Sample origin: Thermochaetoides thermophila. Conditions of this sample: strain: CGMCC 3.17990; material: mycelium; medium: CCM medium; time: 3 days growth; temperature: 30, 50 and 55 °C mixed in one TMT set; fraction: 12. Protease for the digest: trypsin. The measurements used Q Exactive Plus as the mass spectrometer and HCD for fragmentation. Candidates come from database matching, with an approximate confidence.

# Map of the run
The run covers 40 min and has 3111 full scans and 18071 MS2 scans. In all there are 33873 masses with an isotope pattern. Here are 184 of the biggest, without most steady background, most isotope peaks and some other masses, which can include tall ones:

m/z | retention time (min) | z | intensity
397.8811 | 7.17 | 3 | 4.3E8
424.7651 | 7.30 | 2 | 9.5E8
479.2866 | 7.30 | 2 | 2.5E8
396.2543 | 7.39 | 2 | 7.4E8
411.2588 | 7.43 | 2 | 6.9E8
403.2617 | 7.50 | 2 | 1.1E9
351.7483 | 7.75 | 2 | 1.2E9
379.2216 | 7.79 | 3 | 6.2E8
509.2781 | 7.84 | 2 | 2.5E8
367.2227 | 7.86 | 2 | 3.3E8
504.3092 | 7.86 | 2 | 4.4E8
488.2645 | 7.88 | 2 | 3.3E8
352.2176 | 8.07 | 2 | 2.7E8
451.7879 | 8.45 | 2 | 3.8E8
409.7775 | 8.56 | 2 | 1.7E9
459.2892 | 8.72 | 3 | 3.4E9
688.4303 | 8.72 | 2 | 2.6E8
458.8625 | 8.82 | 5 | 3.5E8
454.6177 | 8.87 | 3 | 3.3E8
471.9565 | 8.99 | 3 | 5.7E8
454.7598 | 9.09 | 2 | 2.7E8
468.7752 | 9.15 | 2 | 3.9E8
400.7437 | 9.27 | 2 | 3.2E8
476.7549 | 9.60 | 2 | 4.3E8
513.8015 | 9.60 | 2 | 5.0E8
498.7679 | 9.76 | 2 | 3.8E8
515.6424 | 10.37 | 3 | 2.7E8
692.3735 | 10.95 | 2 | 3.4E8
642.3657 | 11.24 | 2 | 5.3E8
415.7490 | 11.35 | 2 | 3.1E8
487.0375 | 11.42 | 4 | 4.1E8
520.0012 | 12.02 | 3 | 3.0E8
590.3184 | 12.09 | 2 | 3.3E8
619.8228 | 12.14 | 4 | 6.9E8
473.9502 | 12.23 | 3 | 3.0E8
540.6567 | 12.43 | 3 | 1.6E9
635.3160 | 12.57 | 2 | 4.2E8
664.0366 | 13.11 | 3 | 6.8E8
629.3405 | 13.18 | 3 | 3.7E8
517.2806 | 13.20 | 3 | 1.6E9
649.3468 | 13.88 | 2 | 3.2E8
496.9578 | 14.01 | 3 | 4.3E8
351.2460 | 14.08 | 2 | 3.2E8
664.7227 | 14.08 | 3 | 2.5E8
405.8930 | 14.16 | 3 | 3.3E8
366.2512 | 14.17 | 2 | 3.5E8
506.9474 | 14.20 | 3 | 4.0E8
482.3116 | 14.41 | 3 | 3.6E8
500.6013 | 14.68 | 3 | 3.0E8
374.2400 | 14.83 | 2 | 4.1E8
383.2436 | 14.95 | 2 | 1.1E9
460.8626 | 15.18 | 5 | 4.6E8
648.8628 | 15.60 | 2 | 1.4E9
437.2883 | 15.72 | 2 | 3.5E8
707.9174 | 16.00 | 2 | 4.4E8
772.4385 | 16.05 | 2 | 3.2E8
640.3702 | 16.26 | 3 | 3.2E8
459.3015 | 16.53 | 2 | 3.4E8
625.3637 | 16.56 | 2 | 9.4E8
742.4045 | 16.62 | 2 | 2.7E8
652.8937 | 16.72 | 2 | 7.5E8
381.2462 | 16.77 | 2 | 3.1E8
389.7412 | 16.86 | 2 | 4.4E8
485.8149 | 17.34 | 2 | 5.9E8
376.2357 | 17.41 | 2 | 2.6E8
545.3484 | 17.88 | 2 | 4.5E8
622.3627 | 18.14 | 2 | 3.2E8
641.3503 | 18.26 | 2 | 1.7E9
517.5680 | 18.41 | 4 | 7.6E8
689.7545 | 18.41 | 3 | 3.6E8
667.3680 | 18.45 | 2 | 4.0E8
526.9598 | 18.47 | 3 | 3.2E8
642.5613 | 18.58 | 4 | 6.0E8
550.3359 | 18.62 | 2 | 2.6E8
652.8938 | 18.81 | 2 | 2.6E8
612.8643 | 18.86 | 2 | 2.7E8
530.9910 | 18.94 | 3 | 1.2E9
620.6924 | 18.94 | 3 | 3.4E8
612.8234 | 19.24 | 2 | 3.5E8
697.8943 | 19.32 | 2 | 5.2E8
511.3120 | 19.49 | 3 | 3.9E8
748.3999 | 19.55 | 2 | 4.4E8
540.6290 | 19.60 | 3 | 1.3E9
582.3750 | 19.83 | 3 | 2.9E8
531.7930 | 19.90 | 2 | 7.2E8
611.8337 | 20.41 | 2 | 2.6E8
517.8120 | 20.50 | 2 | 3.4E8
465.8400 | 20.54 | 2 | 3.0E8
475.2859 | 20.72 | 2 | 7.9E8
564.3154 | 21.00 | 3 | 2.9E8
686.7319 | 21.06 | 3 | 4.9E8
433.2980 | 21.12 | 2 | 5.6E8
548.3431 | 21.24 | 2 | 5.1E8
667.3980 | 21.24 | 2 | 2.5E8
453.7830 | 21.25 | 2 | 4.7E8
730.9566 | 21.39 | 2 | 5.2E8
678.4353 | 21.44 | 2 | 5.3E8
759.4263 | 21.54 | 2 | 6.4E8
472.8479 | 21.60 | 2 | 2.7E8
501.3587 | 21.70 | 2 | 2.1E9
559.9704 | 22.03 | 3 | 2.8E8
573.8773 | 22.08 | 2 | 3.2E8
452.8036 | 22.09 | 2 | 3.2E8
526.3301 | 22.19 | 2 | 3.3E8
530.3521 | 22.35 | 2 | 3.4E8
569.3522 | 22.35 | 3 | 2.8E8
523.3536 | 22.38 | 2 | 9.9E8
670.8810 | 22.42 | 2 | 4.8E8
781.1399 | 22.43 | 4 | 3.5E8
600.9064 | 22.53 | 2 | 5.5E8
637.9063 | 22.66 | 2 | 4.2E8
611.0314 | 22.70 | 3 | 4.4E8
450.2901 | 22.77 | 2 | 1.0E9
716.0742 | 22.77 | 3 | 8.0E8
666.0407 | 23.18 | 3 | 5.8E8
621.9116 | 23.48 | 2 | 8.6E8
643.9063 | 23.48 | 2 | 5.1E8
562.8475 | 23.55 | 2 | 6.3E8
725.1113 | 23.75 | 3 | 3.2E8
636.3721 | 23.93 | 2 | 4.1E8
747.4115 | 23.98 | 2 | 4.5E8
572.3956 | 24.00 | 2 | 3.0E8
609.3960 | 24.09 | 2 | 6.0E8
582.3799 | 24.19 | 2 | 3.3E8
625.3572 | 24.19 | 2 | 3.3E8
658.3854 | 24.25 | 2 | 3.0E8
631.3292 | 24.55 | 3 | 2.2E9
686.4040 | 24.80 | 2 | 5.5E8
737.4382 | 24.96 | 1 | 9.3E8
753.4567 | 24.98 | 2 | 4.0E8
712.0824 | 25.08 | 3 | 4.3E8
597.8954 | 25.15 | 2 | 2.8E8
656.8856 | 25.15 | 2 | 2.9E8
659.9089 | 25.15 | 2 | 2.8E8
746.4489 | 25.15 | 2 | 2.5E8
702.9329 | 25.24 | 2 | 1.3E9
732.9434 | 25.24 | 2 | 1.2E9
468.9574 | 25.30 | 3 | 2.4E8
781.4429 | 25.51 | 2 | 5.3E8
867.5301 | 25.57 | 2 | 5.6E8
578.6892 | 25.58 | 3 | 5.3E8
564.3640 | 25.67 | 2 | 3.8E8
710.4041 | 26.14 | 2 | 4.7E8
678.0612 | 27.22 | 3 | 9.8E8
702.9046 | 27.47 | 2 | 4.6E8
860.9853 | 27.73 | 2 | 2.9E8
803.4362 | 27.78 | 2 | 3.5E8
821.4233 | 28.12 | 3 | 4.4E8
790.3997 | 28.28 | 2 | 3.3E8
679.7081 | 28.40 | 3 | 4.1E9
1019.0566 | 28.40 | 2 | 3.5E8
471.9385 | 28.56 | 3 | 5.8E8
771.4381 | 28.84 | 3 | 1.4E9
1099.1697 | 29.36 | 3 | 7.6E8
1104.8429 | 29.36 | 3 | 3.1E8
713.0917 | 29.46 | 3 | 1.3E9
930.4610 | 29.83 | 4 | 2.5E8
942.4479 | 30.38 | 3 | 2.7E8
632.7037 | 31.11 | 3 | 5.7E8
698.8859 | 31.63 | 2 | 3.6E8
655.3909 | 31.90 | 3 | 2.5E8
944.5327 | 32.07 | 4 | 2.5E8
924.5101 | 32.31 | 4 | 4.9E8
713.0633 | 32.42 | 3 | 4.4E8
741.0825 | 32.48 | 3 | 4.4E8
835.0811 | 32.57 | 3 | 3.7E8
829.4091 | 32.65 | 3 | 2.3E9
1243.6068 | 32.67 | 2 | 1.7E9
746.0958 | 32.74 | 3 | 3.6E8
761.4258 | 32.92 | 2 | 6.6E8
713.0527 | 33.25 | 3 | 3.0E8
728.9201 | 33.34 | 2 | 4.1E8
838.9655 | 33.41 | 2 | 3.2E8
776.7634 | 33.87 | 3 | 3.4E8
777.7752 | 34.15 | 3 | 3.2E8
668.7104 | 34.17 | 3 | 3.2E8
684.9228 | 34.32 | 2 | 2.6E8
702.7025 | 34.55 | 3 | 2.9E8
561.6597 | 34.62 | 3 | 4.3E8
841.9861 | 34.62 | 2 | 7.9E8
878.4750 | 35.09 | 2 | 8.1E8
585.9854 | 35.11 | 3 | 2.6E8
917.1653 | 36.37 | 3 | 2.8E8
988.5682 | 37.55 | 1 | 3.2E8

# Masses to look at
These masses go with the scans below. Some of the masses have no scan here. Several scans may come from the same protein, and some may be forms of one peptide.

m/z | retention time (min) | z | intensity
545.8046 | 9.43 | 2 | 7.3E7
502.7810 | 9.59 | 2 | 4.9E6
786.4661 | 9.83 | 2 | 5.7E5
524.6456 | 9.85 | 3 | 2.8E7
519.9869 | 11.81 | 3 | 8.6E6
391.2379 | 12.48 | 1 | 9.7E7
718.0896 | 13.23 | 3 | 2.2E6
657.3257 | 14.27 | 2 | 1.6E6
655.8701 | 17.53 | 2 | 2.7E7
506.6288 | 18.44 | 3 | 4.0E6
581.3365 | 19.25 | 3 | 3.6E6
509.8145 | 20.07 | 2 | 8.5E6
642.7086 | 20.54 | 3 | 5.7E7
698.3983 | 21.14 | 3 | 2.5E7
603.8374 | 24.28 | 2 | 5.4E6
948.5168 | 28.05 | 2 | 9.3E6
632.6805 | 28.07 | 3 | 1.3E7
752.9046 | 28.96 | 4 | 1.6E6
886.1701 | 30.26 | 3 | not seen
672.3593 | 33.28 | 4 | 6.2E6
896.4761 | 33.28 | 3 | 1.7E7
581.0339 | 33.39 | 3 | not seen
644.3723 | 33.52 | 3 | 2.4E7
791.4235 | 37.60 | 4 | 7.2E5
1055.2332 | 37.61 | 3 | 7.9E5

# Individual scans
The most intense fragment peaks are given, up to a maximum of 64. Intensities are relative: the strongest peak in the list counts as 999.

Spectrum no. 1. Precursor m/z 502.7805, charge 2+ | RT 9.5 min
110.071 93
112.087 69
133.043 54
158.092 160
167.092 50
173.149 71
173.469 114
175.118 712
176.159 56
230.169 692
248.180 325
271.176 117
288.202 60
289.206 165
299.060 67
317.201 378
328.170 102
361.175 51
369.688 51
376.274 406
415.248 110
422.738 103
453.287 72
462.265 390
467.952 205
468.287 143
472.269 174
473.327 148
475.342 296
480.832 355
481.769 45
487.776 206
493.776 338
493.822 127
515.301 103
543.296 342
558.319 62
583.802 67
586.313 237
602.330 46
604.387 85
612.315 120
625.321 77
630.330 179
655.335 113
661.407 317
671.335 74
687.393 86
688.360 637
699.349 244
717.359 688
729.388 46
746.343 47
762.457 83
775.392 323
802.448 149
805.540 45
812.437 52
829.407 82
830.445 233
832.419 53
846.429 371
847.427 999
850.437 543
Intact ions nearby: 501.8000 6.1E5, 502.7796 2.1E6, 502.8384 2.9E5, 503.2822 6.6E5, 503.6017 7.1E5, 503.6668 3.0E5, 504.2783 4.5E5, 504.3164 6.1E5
Peak annotations:
175.118,y1 +R
288.202,y2 +L
462.265,y4 +SS
688.360,y6 +PE
317.201,b1 +[+229.1629]-S
543.296,b3 +PE
630.330,b4 +S
717.359,b5 +S
830.445,b6 +L
158.092,y1-NH3
271.176,y2-NH3
671.335,y6-NH3
612.315,b4-H2O
699.349,b5-H2O
812.437,b6-H2O
289.206,a1
515.301,a3
602.330,a4
802.448,a6
493.776,prec-H2O²⁺
112.087,R-NH3 immonium
230.169,whole tag
Hits: {"[+229.1629]-SPESSLR": 0.95}
Source protein: RNA polymerase II-associated protein RBA50 (CTHT_0017290, G0S2H9, Chaetomium thermophilum)

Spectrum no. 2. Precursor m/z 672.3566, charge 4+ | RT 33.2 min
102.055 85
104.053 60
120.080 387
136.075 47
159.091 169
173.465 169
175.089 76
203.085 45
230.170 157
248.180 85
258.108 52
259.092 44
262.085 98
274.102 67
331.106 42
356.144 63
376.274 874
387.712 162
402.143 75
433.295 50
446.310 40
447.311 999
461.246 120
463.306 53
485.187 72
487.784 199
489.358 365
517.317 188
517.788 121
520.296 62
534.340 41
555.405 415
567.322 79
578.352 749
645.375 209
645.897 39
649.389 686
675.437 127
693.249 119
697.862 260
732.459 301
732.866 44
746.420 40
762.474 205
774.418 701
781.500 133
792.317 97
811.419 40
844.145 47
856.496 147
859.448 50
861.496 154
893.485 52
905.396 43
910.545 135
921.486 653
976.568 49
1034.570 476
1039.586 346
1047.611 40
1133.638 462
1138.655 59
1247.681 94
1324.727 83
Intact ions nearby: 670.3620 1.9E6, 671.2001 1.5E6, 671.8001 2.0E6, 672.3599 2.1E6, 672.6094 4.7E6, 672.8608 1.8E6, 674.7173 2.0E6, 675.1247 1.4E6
Peak annotations:
376.274,y1 +K[+229.1629]
447.311,y2 +A
578.352,y3 +M
649.389,y4 +A
762.474,y5 +L
976.568,y7 +DV
1047.611,y8 +A
517.317,b3 +[+229.1629]-STV
645.375,b4 +Q
774.418,b5 +E
921.486,b6 +F
1034.570,b7 +L
1133.638,b8 +V
1247.681,b9 +N
746.420,a5
893.485,a6
175.089,int AM-CO
203.085,int AM
258.108,int QE
262.085,int NM[+15.9949]
274.102,int SAD
102.055,E immonium
104.053,M immonium
120.080,F immonium
230.170,whole tag
Hits: {"[+229.1629]-STVQEFLVNM[+15.9949]SASADVLAMAK[+229.1629]": 0.99}
Source protein: Cytochrome b-c1 complex subunit Rieske, mitochondrial (CTHT_0036520, G0S7E0, Chaetomium thermophilum)

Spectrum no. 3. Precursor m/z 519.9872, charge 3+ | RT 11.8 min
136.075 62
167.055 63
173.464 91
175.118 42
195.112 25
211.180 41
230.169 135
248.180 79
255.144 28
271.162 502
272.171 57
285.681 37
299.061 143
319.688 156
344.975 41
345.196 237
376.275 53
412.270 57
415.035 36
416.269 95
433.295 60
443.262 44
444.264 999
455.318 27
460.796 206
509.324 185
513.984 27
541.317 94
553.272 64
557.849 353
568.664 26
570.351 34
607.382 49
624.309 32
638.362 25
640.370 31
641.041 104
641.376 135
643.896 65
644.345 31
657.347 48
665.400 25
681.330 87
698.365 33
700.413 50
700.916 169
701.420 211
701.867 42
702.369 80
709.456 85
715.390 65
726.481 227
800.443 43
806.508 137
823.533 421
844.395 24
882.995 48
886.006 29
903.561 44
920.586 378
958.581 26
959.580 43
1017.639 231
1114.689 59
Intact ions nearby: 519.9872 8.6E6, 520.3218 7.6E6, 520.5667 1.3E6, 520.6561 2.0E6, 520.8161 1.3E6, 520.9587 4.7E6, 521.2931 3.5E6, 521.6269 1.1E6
Peak annotations:
175.118,y1 +R
272.171,y2 +P
726.481,y4 +PK[+229.1629]
823.533,y5 +P
412.270,y5²⁺
920.586,y6 +P
460.796,y6²⁺
1017.639,y7 +P
509.324,y7²⁺
1114.689,y8 +P
557.849,y8²⁺
607.382,y9²⁺ +V
345.196,b1 +[+229.1629]-D
444.264,b2 +V
541.317,b3 +P
643.896,b8²⁺
255.144,y2-NH3
709.456,y4-NH3
806.508,y5-NH3
903.561,y6-NH3
416.269,a2
513.984,prec-H2O³⁺
195.112,int PP
455.318,int PK[+229.1629]
230.169,whole tag
Hits: {"[+229.1629]-DVPPPPPK[+229.1629]PR": 0.99}
Source protein: Peroxisomal biogenesis factor 3-like protein (CTHT_0023210, G0S4R0, Chaetomium thermophilum)

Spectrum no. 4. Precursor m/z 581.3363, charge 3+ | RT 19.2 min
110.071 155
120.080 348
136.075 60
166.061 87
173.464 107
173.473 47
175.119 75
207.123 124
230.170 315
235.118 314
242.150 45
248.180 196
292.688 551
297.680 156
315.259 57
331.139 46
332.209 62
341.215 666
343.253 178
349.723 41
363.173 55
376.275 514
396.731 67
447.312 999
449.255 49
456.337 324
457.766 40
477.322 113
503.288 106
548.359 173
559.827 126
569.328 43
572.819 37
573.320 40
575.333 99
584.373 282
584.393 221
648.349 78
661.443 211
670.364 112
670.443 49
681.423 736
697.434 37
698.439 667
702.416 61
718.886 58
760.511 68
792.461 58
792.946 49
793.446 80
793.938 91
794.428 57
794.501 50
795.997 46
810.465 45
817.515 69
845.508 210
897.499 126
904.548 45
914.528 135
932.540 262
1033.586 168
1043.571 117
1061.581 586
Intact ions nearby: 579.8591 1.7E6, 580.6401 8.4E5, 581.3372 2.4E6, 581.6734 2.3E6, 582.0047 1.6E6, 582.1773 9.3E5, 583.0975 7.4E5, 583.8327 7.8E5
Peak annotations:
376.275,y1 +K[+229.1629]
447.312,y2 +A
584.373,y3 +H
292.688,y3²⁺
681.423,y4 +P
341.215,y4²⁺
810.465,y5 +E
897.499,y6 +S
449.255,y6²⁺
343.253,b1 +[+229.1629]-L
456.337,b2 +I
584.393,b3 +Q
698.439,b4 +N
845.508,b5 +F
932.540,b6 +S
1061.581,b7 +E
648.349,b9²⁺ +PH
792.461,y5-H2O
793.446,y5-NH3
396.731,y5-H2O²⁺
914.528,b6-H2O
1043.571,b7-H2O
315.259,a1
670.443,a4
817.515,a5
904.548,a6
1033.586,a7
575.333,prec-H2O³⁺
207.123,int PH-CO
235.118,int PH
242.150,int IQ
110.071,H immonium
120.080,F immonium
230.170,whole tag
Hits: {"[+229.1629]-LIQNFSEPHAK[+229.1629]": 0.99}
Source protein: UDENN domain-containing protein (CTHT_0070120, G0SHI3, Chaetomium thermophilum)

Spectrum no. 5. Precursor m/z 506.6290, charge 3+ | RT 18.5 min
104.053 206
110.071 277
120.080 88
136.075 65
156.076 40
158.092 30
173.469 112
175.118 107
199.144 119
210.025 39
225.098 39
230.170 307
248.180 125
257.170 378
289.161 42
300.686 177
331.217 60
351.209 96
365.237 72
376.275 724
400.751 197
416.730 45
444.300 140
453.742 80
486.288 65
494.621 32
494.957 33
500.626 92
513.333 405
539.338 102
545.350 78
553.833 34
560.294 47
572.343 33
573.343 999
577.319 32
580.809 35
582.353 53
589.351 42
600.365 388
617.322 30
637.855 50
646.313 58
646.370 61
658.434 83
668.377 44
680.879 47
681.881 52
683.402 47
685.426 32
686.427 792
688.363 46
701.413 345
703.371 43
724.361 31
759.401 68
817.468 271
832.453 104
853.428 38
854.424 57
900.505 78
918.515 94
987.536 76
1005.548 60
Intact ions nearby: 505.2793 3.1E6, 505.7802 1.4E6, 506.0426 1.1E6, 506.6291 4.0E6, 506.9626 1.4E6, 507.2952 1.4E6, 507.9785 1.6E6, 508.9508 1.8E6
Peak annotations:
376.275,y1 +K[+229.1629]
513.333,y2 +H
257.170,y2²⁺
600.365,y3 +S
300.686,y3²⁺
701.413,y4 +T
351.209,y4²⁺
832.453,y5 +M
416.730,y5²⁺
331.217,b1 +[+229.1629]-T
444.300,b2 +L
573.343,b3 +E
686.427,b4 +I
817.468,b5 +M
918.515,b6 +T
1005.548,b7 +S
582.353,y3-H2O
683.402,y4-H2O
900.505,b6-H2O
987.536,b7-H2O
545.350,a3
658.434,a4
500.626,prec-H2O³⁺
225.098,int SH
104.053,M immonium
110.071,H immonium
230.170,whole tag
Hits: {"[+229.1629]-TLEIMTSHK[+229.1629]": 0.99}
Source protein: Uncharacterized protein (CTHT_0070280, G0SHJ9, Chaetomium thermophilum)

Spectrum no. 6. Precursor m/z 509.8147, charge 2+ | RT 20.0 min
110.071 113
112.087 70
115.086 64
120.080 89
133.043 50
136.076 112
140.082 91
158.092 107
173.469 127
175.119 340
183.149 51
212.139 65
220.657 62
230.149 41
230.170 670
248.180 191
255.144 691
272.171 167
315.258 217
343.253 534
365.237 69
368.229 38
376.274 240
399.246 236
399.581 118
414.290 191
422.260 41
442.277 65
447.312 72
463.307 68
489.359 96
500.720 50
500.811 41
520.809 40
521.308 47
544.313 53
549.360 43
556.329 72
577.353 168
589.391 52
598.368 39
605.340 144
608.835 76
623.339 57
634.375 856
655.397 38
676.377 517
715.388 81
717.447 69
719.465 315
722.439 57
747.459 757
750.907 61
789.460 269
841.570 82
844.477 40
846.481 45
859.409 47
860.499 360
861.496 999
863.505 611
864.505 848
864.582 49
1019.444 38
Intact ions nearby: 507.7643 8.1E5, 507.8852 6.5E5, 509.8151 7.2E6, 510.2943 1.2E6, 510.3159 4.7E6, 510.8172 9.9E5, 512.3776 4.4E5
Peak annotations:
175.119,y1 +R
272.171,y2 +P
442.277,y4 +GL
605.340,y5 +Y
676.377,y6 +A
343.253,b1 +[+229.1629]-I
414.290,b2 +A
577.353,b3 +Y
634.375,b4 +G
747.459,b5 +L
158.092,y1-NH3
255.144,y2-NH3
368.229,y3-NH3
315.258,a1
549.360,a3
719.465,a5
500.811,prec-H2O²⁺
112.087,R-NH3 immonium
136.076,Y immonium
230.170,whole tag
Hits: {"[+229.1629]-IAYGLPR": 0.99}
Source protein: Short-chain dehydrogenase/reductase-like protein (CTHT_0004550, G0RXW7, Chaetomium thermophilum)

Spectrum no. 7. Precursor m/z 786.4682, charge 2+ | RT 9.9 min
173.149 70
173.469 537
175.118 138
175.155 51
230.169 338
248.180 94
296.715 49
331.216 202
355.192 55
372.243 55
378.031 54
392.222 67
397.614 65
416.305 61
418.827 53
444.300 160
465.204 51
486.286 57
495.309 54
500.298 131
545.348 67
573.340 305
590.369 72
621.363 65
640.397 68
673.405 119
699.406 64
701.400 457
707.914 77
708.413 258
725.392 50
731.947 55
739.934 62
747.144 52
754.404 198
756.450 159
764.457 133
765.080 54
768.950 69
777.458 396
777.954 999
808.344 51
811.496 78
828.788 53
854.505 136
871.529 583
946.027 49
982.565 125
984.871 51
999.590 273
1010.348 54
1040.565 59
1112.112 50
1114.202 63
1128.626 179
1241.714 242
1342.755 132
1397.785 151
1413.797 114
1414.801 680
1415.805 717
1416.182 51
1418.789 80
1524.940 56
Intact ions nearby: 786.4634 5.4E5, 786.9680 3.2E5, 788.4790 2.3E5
Peak annotations:
175.118,y1 +R
871.529,y6
999.590,y7 +Q
500.298,y7²⁺
1128.626,y8 +E
1241.714,y9 +L
621.363,y9²⁺
331.216,b1 +[+229.1629]-T
444.300,b2 +L
573.340,b3 +E
701.400,b4 +Q
1040.565,b8
699.406,b9²⁺ +K[+229.1629]
854.505,y6-NH3
982.565,y7-NH3
416.305,a2
545.348,a3
673.405,a4
777.458,prec-H2O²⁺
777.954,prec-NH3²⁺
230.169,whole tag
Hits: {"[+229.1629]-TLEQPGANK[+229.1629]R": 0.95}
Source protein: Calcium channel YVC1-like C-terminal transmembrane domain-containing protein (CTHT_0036450, G0S7D3, Chaetomium thermophilum)

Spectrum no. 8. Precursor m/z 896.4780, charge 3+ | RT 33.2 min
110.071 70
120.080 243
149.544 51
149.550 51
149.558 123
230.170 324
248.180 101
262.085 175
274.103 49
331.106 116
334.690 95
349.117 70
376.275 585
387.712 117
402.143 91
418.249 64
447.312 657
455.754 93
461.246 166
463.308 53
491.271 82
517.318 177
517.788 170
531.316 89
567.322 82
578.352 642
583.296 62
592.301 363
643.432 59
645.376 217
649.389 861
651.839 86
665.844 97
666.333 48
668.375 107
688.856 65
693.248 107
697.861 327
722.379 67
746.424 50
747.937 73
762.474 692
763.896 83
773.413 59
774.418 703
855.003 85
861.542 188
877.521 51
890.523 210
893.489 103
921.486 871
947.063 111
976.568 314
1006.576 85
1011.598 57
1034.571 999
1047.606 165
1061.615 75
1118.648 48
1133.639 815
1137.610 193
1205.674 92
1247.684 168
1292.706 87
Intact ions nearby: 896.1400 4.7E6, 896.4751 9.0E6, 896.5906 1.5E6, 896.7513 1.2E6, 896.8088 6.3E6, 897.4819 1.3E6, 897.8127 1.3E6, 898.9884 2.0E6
Peak annotations:
376.275,y1 +K[+229.1629]
447.312,y2 +A
578.352,y3 +M
649.389,y4 +A
762.474,y5 +L
861.542,y6 +V
976.568,y7 +D
1047.606,y8 +A
1205.674,y10 +AS
1292.706,y11 +S
418.249,b2 +[+229.1629]-ST
517.318,b3 +V
645.376,b4 +Q
774.418,b5 +E
921.486,b6 +F
1034.571,b7 +L
1133.639,b8 +V
1247.684,b9 +N
746.424,a5
893.489,a6
1006.576,a7
262.085,int NM[+15.9949]
274.103,int SAD
331.106,int NM[+15.9949]S-H2O
349.117,int NM[+15.9949]S
120.080,F immonium
230.170,whole tag
Hits: {"[+229.1629]-STVQEFLVNM[+15.9949]SASADVLAMAK[+229.1629] picked at isotope +1": 0.99}
Source protein: Cytochrome b-c1 complex subunit Rieske, mitochondrial (CTHT_0036520, G0S7E0, Chaetomium thermophilum)

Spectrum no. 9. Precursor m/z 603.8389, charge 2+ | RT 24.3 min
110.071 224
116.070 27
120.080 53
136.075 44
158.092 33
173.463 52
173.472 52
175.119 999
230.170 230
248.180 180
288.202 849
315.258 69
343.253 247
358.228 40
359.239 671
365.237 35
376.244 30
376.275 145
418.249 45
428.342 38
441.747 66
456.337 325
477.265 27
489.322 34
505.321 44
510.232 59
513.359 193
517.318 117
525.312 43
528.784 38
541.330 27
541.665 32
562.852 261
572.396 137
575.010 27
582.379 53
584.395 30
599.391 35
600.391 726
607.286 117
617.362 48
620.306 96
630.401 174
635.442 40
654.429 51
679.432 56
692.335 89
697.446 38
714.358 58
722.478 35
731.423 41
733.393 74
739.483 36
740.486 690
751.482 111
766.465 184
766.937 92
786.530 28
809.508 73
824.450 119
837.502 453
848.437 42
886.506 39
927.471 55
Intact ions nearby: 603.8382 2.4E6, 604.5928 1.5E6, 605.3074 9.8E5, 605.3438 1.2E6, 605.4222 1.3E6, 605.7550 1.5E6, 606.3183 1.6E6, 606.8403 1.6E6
Peak annotations: none made
Hits: no confident match

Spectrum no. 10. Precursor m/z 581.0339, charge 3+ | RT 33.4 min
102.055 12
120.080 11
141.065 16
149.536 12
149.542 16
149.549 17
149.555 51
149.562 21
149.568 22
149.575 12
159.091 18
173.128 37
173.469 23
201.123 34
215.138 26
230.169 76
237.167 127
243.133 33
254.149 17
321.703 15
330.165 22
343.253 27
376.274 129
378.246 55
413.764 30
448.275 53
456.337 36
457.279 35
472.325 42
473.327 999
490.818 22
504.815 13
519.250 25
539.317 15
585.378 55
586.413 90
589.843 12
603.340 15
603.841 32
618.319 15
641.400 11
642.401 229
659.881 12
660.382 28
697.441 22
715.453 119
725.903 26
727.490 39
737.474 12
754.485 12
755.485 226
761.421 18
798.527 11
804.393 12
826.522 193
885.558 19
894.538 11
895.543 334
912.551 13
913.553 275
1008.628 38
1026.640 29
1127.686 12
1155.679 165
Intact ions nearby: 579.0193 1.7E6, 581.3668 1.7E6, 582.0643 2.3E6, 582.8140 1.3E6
Peak annotations:
376.274,y1 +K[+229.1629]
473.327,y2 +P
237.167,y2²⁺
586.413,y3 +I
715.453,y4 +E
343.253,b1 +[+229.1629]-L
456.337,b2 +I
585.378,b3 +E
642.401,b4 +G
755.485,b5 +L
826.522,b6 +A
913.553,b7 +S
1026.640,b8 +I
1155.679,b9 +E
697.441,y4-H2O
737.474,b5-H2O
895.543,b7-H2O
1008.628,b8-H2O
727.490,a5
798.527,a6
885.558,a7
1127.686,a9
173.128,int SI-CO
201.123,int SI
215.138,int IE-CO
243.133,int IE
330.165,int SIE
102.055,E immonium
230.169,whole tag
Hits: {"[+229.1629]-LIEGLASIEIPK[+229.1629]": 0.99}
Source protein: Mediator of RNA polymerase II transcription subunit 7 (CTHT_0064270, G0SEM4, Chaetomium thermophilum)

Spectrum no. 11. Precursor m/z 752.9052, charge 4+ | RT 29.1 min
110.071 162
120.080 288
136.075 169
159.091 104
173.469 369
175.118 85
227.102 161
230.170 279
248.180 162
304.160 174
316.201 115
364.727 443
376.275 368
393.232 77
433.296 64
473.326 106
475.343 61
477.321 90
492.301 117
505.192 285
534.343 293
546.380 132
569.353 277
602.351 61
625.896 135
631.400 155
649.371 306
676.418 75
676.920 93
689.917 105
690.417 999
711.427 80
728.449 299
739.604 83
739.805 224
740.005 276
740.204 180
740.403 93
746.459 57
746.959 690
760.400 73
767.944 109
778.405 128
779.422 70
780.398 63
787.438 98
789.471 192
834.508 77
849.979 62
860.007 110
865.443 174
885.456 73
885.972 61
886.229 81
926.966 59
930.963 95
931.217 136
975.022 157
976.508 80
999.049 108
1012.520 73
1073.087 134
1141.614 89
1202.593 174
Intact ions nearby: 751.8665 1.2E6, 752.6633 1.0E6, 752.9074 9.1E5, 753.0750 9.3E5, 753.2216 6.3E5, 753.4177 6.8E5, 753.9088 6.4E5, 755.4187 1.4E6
Peak annotations:
376.275,y1 +K[+229.1629]
477.321,y2 +T
534.343,y3 +G
649.371,y4 +D
778.405,y5 +E
865.443,y6 +S
1012.520,y7 +F
569.353,b7²⁺
625.896,b8²⁺ +L
690.417,b9²⁺ +E
746.959,b10²⁺ +I
860.007,b12²⁺ +PE
999.049,b14²⁺ +YD
760.400,y5-H2O
1202.593,y20-H2O²⁺
227.102,int PE
505.192,int PEYD
120.080,F immonium
136.075,Y immonium
230.170,whole tag
Hits: {"[+229.1629]-K[+229.1629]GPAPLN[+0.9840]LEIPEYDFSEDGTK[+229.1629]": 0.90}
Source protein: Cytochrome b-c1 complex subunit Rieske, mitochondrial (CTHT_0036520, G0S7E0, Chaetomium thermophilum)

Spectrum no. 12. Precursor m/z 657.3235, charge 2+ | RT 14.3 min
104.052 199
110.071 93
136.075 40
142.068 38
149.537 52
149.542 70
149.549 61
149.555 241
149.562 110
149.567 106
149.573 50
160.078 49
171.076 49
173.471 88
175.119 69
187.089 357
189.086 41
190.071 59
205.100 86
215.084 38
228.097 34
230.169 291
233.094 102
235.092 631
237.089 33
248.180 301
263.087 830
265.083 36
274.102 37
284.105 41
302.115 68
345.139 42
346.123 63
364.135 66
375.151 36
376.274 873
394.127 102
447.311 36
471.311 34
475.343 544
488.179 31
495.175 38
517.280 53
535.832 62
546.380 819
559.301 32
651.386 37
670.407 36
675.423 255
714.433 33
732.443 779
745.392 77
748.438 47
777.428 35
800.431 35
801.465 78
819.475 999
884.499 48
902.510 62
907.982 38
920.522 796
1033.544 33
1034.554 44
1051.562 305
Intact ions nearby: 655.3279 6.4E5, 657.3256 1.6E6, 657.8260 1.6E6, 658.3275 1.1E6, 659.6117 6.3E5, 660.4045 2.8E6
Peak annotations:
376.274,y1 +K[+229.1629]
475.343,y2 +V
546.380,y3 +A
675.423,y4 +E
732.443,y5 +G
819.475,y6 +S
920.522,y7 +T
1051.562,y8 +M
263.087,b2 +MM
394.127,b3 +M
495.175,b4 +T
714.433,y5-H2O
801.465,y6-H2O
902.510,y7-H2O
1033.544,y8-H2O
517.280,y8-H2O²⁺
235.092,a2
171.076,int TS-H2O
189.086,int TS
205.100,int MT-CO
215.084,int MT-H2O
233.094,int MT
274.102,int SGE
345.139,int SGEA
346.123,int MMT-H2O
364.135,int MMT
375.151,int TSGE
104.052,M immonium
230.169,whole tag
Hits: {"MMMTSGEAVK[+229.1629]": 0.99}
Source protein: ADP/ATP translocase (CTHT_0015330, G0S1Y8, Chaetomium thermophilum)

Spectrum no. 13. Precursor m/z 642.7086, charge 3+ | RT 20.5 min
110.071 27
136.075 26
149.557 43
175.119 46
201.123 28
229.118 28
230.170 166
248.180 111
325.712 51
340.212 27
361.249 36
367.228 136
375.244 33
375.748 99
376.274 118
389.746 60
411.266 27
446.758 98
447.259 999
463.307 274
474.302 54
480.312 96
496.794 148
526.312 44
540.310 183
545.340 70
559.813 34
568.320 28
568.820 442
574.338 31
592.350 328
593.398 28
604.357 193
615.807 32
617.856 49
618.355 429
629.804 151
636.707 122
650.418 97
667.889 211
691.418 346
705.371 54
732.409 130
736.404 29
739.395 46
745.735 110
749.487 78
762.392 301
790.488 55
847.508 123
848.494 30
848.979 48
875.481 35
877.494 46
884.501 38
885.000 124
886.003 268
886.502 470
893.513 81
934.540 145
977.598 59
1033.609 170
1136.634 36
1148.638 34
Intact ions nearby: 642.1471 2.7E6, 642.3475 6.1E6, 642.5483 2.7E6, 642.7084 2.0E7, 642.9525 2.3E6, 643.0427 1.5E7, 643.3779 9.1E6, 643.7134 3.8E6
Peak annotations: none made
Hits: unassigned

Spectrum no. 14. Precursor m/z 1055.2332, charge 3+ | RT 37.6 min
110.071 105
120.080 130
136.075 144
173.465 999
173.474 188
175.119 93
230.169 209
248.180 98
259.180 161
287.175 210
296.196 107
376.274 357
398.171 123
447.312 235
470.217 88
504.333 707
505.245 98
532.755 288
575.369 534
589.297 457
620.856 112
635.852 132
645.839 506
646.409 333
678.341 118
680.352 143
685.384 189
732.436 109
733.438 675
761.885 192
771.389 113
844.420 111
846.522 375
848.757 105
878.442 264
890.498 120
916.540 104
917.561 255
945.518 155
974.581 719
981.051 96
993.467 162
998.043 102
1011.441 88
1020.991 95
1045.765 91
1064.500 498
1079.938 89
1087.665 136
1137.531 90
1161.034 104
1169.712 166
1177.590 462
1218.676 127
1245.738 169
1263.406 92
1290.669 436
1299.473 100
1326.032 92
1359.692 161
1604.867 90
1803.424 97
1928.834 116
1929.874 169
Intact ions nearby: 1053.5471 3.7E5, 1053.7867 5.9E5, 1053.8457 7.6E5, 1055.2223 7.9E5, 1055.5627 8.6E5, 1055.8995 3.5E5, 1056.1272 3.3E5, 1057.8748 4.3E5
Peak annotations:
376.274,y1 +K[+229.1629]
447.312,y2 +A
504.333,y3 +G
575.369,y4 +A
646.409,y5 +A
733.438,y6 +S
846.522,y7 +I
917.561,y8 +A
974.581,y9 +G
1087.665,y10 +L
1245.738,y12 +GT
878.442,b7
993.467,b8 +N[+0.9840]
1064.500,b9 +A
1177.590,b10 +L
1290.669,b11 +I
1359.692,b12-H2O
398.171,int SYF
120.080,F immonium
136.075,Y immonium
230.169,whole tag
Hits: {"[+229.1629]-TSGSSTQN[+0.9840]ALISYFMVGTLGAISAAGAK[+229.1629] picked at isotope +1": 0.90}
Source protein: Cytochrome b-c1 complex subunit Rieske, mitochondrial (CTHT_0036520, G0S7E0, Chaetomium thermophilum)

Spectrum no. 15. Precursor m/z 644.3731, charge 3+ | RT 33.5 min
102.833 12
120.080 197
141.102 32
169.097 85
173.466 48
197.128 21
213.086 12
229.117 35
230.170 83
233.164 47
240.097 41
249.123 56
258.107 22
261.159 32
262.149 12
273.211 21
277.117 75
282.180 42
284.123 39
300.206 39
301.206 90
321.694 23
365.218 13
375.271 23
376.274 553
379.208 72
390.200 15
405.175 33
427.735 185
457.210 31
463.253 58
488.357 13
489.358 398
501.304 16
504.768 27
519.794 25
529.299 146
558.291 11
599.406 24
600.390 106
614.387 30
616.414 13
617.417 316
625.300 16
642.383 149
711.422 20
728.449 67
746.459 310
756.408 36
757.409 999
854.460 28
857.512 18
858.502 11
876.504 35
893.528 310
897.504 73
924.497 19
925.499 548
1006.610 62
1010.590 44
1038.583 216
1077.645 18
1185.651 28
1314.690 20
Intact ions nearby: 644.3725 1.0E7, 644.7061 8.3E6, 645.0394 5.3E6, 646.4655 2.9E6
Peak annotations:
376.274,y1 +K[+229.1629]
489.358,y2 +L
617.417,y3 +Q
746.459,y4 +E
893.528,y5 +F
1006.610,y6 +L
1077.645,y7 +A
301.206,b1 +[+229.1629]-A
529.299,b3 +PM
642.383,b4 +I
757.409,b5 +D
854.460,b6 +P
925.499,b7 +A
1038.583,b8 +L
1185.651,b9 +F
1314.690,b10 +E
599.406,y3-H2O
600.390,y3-NH3
728.449,y4-H2O
365.218,y4-NH3²⁺
876.504,y5-NH3
273.211,a1
501.304,a3
614.387,a4
897.504,a7
1010.590,a8
141.102,int PA-CO
169.097,int PA
213.086,int DP
229.117,int ID
233.164,int LF-CO
240.097,int EQ-H2O
249.123,int FE-CO
258.107,int EQ
261.159,int LF
277.117,int FE
282.180,int PAL
284.123,int DPA
390.200,int LFE
405.175,int FEQ
457.210,int PMID
558.291,int PALFE
625.300,int PMIDPA
120.080,F immonium
230.170,whole tag
Hits: {"[+229.1629]-APMIDPALFEQLK[+229.1629]": 0.99}
Source protein: Putative sequence-specific DNA binding protein (CTHT_0052830, G0SDS6, Chaetomium thermophilum)

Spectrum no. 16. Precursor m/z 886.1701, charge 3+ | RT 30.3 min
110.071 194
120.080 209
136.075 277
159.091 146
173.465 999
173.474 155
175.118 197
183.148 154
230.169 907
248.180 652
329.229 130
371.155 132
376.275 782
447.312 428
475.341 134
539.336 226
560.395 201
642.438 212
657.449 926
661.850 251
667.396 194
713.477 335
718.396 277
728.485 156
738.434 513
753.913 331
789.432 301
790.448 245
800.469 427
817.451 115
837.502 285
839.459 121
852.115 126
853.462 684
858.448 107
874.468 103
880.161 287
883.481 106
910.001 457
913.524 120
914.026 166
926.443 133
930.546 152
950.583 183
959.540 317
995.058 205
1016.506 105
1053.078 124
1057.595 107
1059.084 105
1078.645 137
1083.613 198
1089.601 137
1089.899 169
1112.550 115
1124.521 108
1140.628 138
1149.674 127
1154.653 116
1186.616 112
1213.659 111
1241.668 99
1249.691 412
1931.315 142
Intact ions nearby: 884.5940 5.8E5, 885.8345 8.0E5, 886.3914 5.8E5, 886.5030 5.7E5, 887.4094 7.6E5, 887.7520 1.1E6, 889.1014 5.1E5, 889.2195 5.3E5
Peak annotations:
376.275,y1 +K[+229.1629]
539.336,y2 +Y
667.396,y3 +Q
738.434,y4 +A
837.502,y5 +V
950.583,y6 +L
1078.645,y7 +Q
1149.674,y8 +A
1089.601,y15²⁺
661.850,b7²⁺
718.396,b8²⁺ +L
753.913,b9²⁺ +A
789.432,b10²⁺ +A
853.462,b11²⁺ +Q
910.001,b12²⁺ +L
959.540,b13²⁺ +V
995.058,b14²⁺ +A
1059.084,b15²⁺ +Q
1140.628,b16²⁺ +Y
880.161,prec-NH3³⁺
120.080,F immonium
136.075,Y immonium
230.169,whole tag
Hits: {"[+229.1629]-FTDENK[+229.1629]ELAAQLVAQYK[+229.1629] picked at isotope +1": 0.99}
Source protein: Chromatin modification-related protein EAF3 (CTHT_0015920, G0S243, Chaetomium thermophilum)

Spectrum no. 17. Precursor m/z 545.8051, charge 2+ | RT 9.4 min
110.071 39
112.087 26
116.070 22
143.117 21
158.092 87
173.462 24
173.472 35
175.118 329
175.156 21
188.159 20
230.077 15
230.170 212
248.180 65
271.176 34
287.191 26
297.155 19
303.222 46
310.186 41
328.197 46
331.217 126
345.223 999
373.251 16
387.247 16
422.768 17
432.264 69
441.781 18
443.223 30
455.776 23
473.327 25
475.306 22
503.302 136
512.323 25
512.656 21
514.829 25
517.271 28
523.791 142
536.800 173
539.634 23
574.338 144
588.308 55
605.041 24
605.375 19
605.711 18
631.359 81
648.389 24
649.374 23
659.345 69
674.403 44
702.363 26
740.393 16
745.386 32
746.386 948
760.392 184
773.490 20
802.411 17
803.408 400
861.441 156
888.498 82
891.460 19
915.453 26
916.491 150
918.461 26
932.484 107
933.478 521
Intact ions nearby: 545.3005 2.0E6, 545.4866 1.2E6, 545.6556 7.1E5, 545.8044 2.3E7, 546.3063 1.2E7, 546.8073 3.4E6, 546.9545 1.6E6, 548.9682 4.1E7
Peak annotations:
175.118,y1 +R
345.223,y3 +GL
517.271,y5 +GD
588.308,y6 +A
659.345,y7 +A
760.392,y8 +T
331.217,b1 +[+229.1629]-T
432.264,b2 +T
503.302,b3 +A
574.338,b4 +A
631.359,b5 +G
746.386,b6 +D
803.408,b7 +G
916.491,b8 +L
158.092,y1-NH3
271.176,y2-NH3
328.197,y3-NH3
443.223,y4-NH3
303.222,a1
475.306,a3
888.498,a8
536.800,prec-H2O²⁺
230.077,int GDG
112.087,R-NH3 immonium
230.170,whole tag
Hits: {"[+229.1629]-TTAAGDGLR": 0.99}
Source protein: Calcium channel YVC1-like C-terminal transmembrane domain-containing protein (CTHT_0036450, G0S7D3, Chaetomium thermophilum)

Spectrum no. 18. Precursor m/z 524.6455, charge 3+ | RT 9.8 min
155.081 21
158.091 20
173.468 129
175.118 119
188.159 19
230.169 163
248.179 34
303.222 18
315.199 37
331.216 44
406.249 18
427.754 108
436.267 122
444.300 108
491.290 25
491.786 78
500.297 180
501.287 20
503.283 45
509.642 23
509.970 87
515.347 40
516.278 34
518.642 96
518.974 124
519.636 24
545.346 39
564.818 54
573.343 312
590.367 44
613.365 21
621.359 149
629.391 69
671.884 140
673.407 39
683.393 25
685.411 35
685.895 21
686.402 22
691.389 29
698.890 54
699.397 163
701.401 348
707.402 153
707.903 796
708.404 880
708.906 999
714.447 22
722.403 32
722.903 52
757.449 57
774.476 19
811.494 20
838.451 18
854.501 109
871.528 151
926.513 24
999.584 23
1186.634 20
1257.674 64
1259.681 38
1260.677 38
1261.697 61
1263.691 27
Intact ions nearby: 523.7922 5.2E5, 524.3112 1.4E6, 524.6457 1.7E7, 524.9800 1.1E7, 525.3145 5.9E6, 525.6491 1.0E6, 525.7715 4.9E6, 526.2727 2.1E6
The same neutral mass as scan 7, at another charge and at about the same time. Shared peaks include scan 7's b2, b3, b4, y1, y6, y7, y7²⁺ and y9²⁺.
Peak annotations:
175.118,y1 +R
774.476,y5
871.528,y6 +P
436.267,y6²⁺
999.584,y7 +Q
500.297,y7²⁺
564.818,y8²⁺ +E
621.359,y9²⁺ +L
331.216,b1 +[+229.1629]-T
444.300,b2 +L
573.343,b3 +E
701.401,b4 +Q
926.513,b7 +PGA
158.091,y1-NH3
515.347,y2-NH3
629.391,y3-NH3
315.199,y3-NH3²⁺
757.449,y5-NH3
854.501,y6-NH3
427.754,y6-NH3²⁺
491.786,y7-NH3²⁺
683.393,b4-H2O
838.451,b6-NH3
303.222,a1
545.346,a3
673.407,a4
518.642,prec-H2O³⁺
518.974,prec-NH3³⁺
230.169,whole tag
Hits: {"[+229.1629]-TLEQPGANK[+229.1629]R": 0.99}
Source protein: Calcium channel YVC1-like C-terminal transmembrane domain-containing protein (CTHT_0036450, G0S7D3, Chaetomium thermophilum)

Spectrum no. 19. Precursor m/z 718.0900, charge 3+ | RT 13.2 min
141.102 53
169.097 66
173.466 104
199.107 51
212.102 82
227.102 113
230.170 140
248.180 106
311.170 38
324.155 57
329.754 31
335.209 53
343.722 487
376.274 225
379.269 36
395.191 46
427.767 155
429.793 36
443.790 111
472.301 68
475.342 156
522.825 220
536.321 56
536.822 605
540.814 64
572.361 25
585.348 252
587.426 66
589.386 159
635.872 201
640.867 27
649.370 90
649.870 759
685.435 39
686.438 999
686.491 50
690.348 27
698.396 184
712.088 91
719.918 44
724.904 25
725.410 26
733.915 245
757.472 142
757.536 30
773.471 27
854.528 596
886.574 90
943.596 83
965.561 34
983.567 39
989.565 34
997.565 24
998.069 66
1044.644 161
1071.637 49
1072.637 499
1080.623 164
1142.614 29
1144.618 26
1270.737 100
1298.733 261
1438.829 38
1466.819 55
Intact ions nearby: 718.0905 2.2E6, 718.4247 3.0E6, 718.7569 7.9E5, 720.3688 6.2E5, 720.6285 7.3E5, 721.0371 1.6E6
Peak annotations:
376.274,y1 +K[+229.1629]
475.342,y2 +V
589.386,y3 +N
686.438,y4 +P
343.722,y4²⁺
757.472,y5 +A
854.528,y6 +P
427.767,y6²⁺
983.567,y7 +E
1080.623,y8 +P
540.814,y8²⁺
587.426,b1 +[+229.1629]-K[+229.1629]
686.491,b2 +V
757.536,b3 +A
379.269,b3²⁺
886.574,b4 +E
443.790,b4²⁺
943.596,b5 +G
472.301,b5²⁺
1072.637,b6 +E
536.822,b6²⁺
585.348,b7²⁺ +P
1298.733,b8 +E
649.870,b8²⁺
698.396,b9²⁺ +P
1466.819,b10 +A
733.915,b10²⁺
572.361,y3-NH3
335.209,y4-NH3²⁺
965.561,y7-H2O
640.867,b8-H2O²⁺
724.904,b10-H2O²⁺
1044.644,a6
1270.737,a8
1438.829,a10
712.088,prec-H2O³⁺
141.102,int PA-CO
169.097,int PA
199.107,int EP-CO
212.102,int PN
227.102,int EP
311.170,int PNV
324.155,int PEP
395.191,int PEPA
230.170,whole tag
725.410,b10-H2O²⁺ 13C
Hits: {"[+229.1629]-K[+229.1629]VAEGEPEPAPNVK[+229.1629]": 0.99}
Source protein: Class E vacuolar protein-sorting machinery protein HSE1 (CTHT_0022990, G0S4I9, Chaetomium thermophilum)

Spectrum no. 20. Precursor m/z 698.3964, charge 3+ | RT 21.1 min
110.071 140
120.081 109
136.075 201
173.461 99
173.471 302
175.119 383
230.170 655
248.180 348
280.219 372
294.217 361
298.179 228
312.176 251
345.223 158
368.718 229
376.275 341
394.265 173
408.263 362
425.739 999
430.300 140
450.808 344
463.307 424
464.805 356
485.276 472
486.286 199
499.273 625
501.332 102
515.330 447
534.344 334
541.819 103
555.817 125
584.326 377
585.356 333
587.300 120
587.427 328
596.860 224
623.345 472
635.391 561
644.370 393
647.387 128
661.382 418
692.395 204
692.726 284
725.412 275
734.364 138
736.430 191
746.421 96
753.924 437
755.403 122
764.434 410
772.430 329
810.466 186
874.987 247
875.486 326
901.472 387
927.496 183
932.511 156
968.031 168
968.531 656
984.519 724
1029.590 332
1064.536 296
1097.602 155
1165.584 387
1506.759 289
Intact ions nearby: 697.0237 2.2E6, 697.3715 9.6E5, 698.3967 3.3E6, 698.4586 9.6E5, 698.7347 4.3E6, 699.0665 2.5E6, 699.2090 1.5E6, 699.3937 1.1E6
Peak annotations:
175.119,y1 +R
345.223,y3 +VA
644.370,y6 +GLE
772.430,y7 +Q
901.472,y8 +E
1064.536,y9 +Y
1165.584,y10 +T
1506.759,y13 +PMI
587.427,b1 +[+229.1629]-K[+229.1629]
294.217,b1²⁺
408.263,b3²⁺ +PM
464.805,b4²⁺ +I
515.330,b5²⁺ +T
596.860,b6²⁺ +Y
661.382,b7²⁺ +E
725.412,b8²⁺ +Q
753.924,b9²⁺ +G
810.466,b10²⁺ +L
874.987,b11²⁺ +E
755.403,y7-NH3
692.395,prec-H2O³⁺
692.726,prec-NH3³⁺
136.075,Y immonium
230.170,whole tag
875.486,b11²⁺ 13C
Hits: {"[+229.1629]-K[+229.1629]PMITYEQGLEVAR": 0.99}
Source protein: GTP-binding protein RHO3 (CTHT_0001180, G0RZ01, Chaetomium thermophilum)

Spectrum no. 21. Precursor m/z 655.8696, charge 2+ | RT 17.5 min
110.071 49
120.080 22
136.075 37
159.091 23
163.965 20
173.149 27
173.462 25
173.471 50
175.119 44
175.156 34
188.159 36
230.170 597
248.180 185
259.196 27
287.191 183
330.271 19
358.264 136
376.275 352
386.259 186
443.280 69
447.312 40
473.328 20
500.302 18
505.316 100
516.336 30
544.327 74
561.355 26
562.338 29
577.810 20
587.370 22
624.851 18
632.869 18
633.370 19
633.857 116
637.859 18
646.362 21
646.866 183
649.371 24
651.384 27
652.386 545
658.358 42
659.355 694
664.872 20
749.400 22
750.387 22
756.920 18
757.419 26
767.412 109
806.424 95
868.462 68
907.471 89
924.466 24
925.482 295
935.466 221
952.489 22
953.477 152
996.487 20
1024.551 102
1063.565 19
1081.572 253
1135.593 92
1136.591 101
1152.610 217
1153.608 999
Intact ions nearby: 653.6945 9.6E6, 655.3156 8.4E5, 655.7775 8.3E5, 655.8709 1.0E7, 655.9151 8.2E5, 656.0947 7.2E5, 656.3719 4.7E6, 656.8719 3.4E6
Peak annotations:
376.275,y1 +K[+229.1629]
505.316,y2 +E
652.386,y3 +F
767.412,y4 +D
868.462,y5 +T
925.482,y6 +G
1024.551,y7 +V
287.191,b1 +[+229.1629]-G
386.259,b2 +V
443.280,b3 +G
544.327,b4 +T
659.355,b5 +D
806.424,b6 +F
935.466,b7 +E
749.400,y4-H2O
750.387,y4-NH3
907.471,y6-H2O
259.196,a1
358.264,a2
516.336,a4
646.866,prec-H2O²⁺
120.080,F immonium
230.170,whole tag
Hits: {"[+229.1629]-GVGTDFEK[+229.1629]": 0.99}
Source protein: Glycerol-3-phosphate O-acyltransferase-like protein (CTHT_0041240, G0SA73, Chaetomium thermophilum)

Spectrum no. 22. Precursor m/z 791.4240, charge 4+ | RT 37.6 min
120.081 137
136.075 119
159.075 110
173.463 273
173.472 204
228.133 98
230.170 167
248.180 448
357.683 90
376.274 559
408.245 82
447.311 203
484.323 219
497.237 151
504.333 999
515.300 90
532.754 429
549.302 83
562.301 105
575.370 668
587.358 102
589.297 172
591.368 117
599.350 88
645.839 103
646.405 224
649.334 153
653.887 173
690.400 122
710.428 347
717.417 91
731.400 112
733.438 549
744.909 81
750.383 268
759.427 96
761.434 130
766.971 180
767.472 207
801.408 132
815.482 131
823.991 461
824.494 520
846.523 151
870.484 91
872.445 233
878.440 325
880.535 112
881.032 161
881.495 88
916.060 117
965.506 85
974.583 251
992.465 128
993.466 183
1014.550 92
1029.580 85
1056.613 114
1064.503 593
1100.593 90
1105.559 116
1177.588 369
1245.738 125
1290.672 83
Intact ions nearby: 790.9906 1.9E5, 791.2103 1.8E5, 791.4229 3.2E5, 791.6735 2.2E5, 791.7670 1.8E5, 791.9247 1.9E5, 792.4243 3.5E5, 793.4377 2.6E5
Peak annotations:
376.274,y1 +K[+229.1629]
447.311,y2 +A
504.333,y3 +G
575.370,y4 +A
646.405,y5 +A
733.438,y6 +S
846.523,y7 +I
974.583,y9 +GA
1245.738,y12 +GTL
562.301,b4
649.334,b5 +S
750.383,b6 +T
878.440,b7 +Q
993.466,b8 +N[+0.9840]
1064.503,b9 +A
1177.588,b10 +L
1290.672,b11 +I
159.075,int GT
120.081,F immonium
136.075,Y immonium
230.170,whole tag
Hits: {"[+229.1629]-TSGSSTQN[+0.9840]ALISYFMVGTLGAISAAGAK[+229.1629]": 0.98}
Source protein: Cytochrome b-c1 complex subunit Rieske, mitochondrial (CTHT_0036520, G0S7E0, Chaetomium thermophilum)

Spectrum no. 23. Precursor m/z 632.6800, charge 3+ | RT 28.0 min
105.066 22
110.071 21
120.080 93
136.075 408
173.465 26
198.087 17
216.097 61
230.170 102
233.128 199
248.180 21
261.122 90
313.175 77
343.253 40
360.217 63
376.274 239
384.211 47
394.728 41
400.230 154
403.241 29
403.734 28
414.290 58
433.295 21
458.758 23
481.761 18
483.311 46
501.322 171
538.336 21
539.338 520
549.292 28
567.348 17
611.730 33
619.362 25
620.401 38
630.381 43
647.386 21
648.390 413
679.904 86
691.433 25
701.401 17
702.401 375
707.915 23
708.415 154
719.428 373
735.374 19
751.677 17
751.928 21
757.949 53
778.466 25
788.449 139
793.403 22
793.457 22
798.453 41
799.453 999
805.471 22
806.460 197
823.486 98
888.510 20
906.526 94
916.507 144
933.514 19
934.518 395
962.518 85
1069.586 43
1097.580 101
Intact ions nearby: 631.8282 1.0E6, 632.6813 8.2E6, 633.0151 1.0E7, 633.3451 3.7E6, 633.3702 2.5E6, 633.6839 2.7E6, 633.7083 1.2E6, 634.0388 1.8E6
Peak annotations:
376.274,y1 +K[+229.1629]
539.338,y2 +Y
702.401,y3 +Y
799.453,y4 +P
400.230,y4²⁺
962.518,y5 +Y
481.761,y5²⁺
343.253,b1 +[+229.1629]-L
414.290,b2 +A
501.322,b3 +S
648.390,b4 +F
719.428,b5 +A
806.460,b6 +S
934.518,b7 +Q
1097.580,b8 +Y
483.311,b3-H2O
630.381,b4-H2O
788.449,b6-H2O
916.507,b7-H2O
691.433,a5
778.466,a6
906.526,a7
1069.586,a8
198.087,int SQ-H2O
216.097,int SQ
233.128,int YP-CO
261.122,int YP
120.080,F immonium
136.075,Y immonium
230.170,whole tag
Hits: {"[+229.1629]-LASFASQYPYYK[+229.1629]": 0.99}
Source protein: Putative sequence-specific DNA binding protein (CTHT_0052830, G0SDS6, Chaetomium thermophilum)

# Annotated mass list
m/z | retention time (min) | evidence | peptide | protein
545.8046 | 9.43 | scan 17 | [+229.1629]-TTAAGDGLR | Calcium channel YVC1-like C-terminal transmembrane domain-containing protein (G0S7D3)
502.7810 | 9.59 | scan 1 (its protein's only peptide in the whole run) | [+229.1629]-SPESSLR | RNA polymerase II-associated protein RBA50 (G0S2H9) (rests on one peptide)
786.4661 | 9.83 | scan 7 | [+229.1629]-TLEQPGANK[+229.1629]R | Calcium channel YVC1-like C-terminal transmembrane domain-containing protein (G0S7D3)
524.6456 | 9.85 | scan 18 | [+229.1629]-TLEQPGANK[+229.1629]R | Calcium channel YVC1-like C-terminal transmembrane domain-containing protein (G0S7D3)
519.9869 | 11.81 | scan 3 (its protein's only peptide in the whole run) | [+229.1629]-DVPPPPPK[+229.1629]PR | Peroxisomal biogenesis factor 3-like protein (G0S4R0) (rests on one peptide)
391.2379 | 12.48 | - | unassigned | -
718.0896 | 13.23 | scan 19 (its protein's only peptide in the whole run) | [+229.1629]-K[+229.1629]VAEGEPEPAPNVK[+229.1629] | Class E vacuolar protein-sorting machinery protein HSE1 (G0S4I9) (rests on one peptide)
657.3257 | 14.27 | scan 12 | MMMTSGEAVK[+229.1629] | ADP/ATP translocase (G0S1Y8)
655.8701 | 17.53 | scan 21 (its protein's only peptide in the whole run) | [+229.1629]-GVGTDFEK[+229.1629] | Glycerol-3-phosphate O-acyltransferase-like protein (G0SA73) (rests on one peptide)
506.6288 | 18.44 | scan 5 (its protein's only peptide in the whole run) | [+229.1629]-TLEIMTSHK[+229.1629] | Uncharacterized protein (G0SHJ9) (rests on one peptide)
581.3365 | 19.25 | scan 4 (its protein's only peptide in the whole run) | [+229.1629]-LIQNFSEPHAK[+229.1629] | UDENN domain-containing protein (G0SHI3) (rests on one peptide)
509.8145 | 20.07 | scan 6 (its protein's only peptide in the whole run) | [+229.1629]-IAYGLPR | Short-chain dehydrogenase/reductase-like protein (G0RXW7) (rests on one peptide)
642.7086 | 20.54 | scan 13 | unassigned | -
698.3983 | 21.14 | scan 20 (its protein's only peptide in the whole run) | [+229.1629]-K[+229.1629]PMITYEQGLEVAR | GTP-binding protein RHO3 (G0RZ01) (rests on one peptide)
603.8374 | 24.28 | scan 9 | unassigned | -
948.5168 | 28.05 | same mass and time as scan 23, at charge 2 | [+229.1629]-LASFASQYPYYK[+229.1629] | Putative sequence-specific DNA binding protein (G0SDS6)
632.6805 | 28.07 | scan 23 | [+229.1629]-LASFASQYPYYK[+229.1629] | Putative sequence-specific DNA binding protein (G0SDS6)
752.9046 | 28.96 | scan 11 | [+229.1629]-K[+229.1629]GPAPLN[+0.9840]LEIPEYDFSEDGTK[+229.1629] | Cytochrome b-c1 complex subunit Rieske, mitochondrial (G0S7E0)
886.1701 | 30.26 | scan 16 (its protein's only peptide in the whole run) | [+229.1629]-FTDENK[+229.1629]ELAAQLVAQYK[+229.1629] picked at isotope +1 | Chromatin modification-related protein EAF3 (G0S243) (rests on one peptide)
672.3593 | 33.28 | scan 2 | [+229.1629]-STVQEFLVNM[+15.9949]SASADVLAMAK[+229.1629] | Cytochrome b-c1 complex subunit Rieske, mitochondrial (G0S7E0)
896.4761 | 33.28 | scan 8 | [+229.1629]-STVQEFLVNM[+15.9949]SASADVLAMAK[+229.1629] picked at isotope +1 | Cytochrome b-c1 complex subunit Rieske, mitochondrial (G0S7E0)
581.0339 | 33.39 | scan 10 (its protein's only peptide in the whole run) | [+229.1629]-LIEGLASIEIPK[+229.1629] | Mediator of RNA polymerase II transcription subunit 7 (G0SEM4) (rests on one peptide)
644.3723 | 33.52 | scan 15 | [+229.1629]-APMIDPALFEQLK[+229.1629] | Putative sequence-specific DNA binding protein (G0SDS6)
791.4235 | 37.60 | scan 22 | [+229.1629]-TSGSSTQN[+0.9840]ALISYFMVGTLGAISAAGAK[+229.1629] | Cytochrome b-c1 complex subunit Rieske, mitochondrial (G0S7E0)
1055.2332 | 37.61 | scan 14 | [+229.1629]-TSGSSTQN[+0.9840]ALISYFMVGTLGAISAAGAK[+229.1629] picked at isotope +1 | Cytochrome b-c1 complex subunit Rieske, mitochondrial (G0S7E0)

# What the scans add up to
- Scans 2, 8, 11, 14 and 22: 3 peptides of Cytochrome b-c1 complex subunit Rieske, mitochondrial (CTHT_0036520, G0S7E0, Chaetomium thermophilum). These scans cover residues 63-111 and 211-231 of its 235 residues.
- Scans 7, 17 and 18: 2 peptides of Calcium channel YVC1-like C-terminal transmembrane domain-containing protein (CTHT_0036450, G0S7D3, Chaetomium thermophilum). These scans cover residues 67-75 and 178-187 of its 721 residues.
- Scans 15 and 23: 2 peptides of Putative sequence-specific DNA binding protein (CTHT_0052830, G0SDS6, Chaetomium thermophilum). These scans cover residues 2-14 and 77-88 of its 238 residues.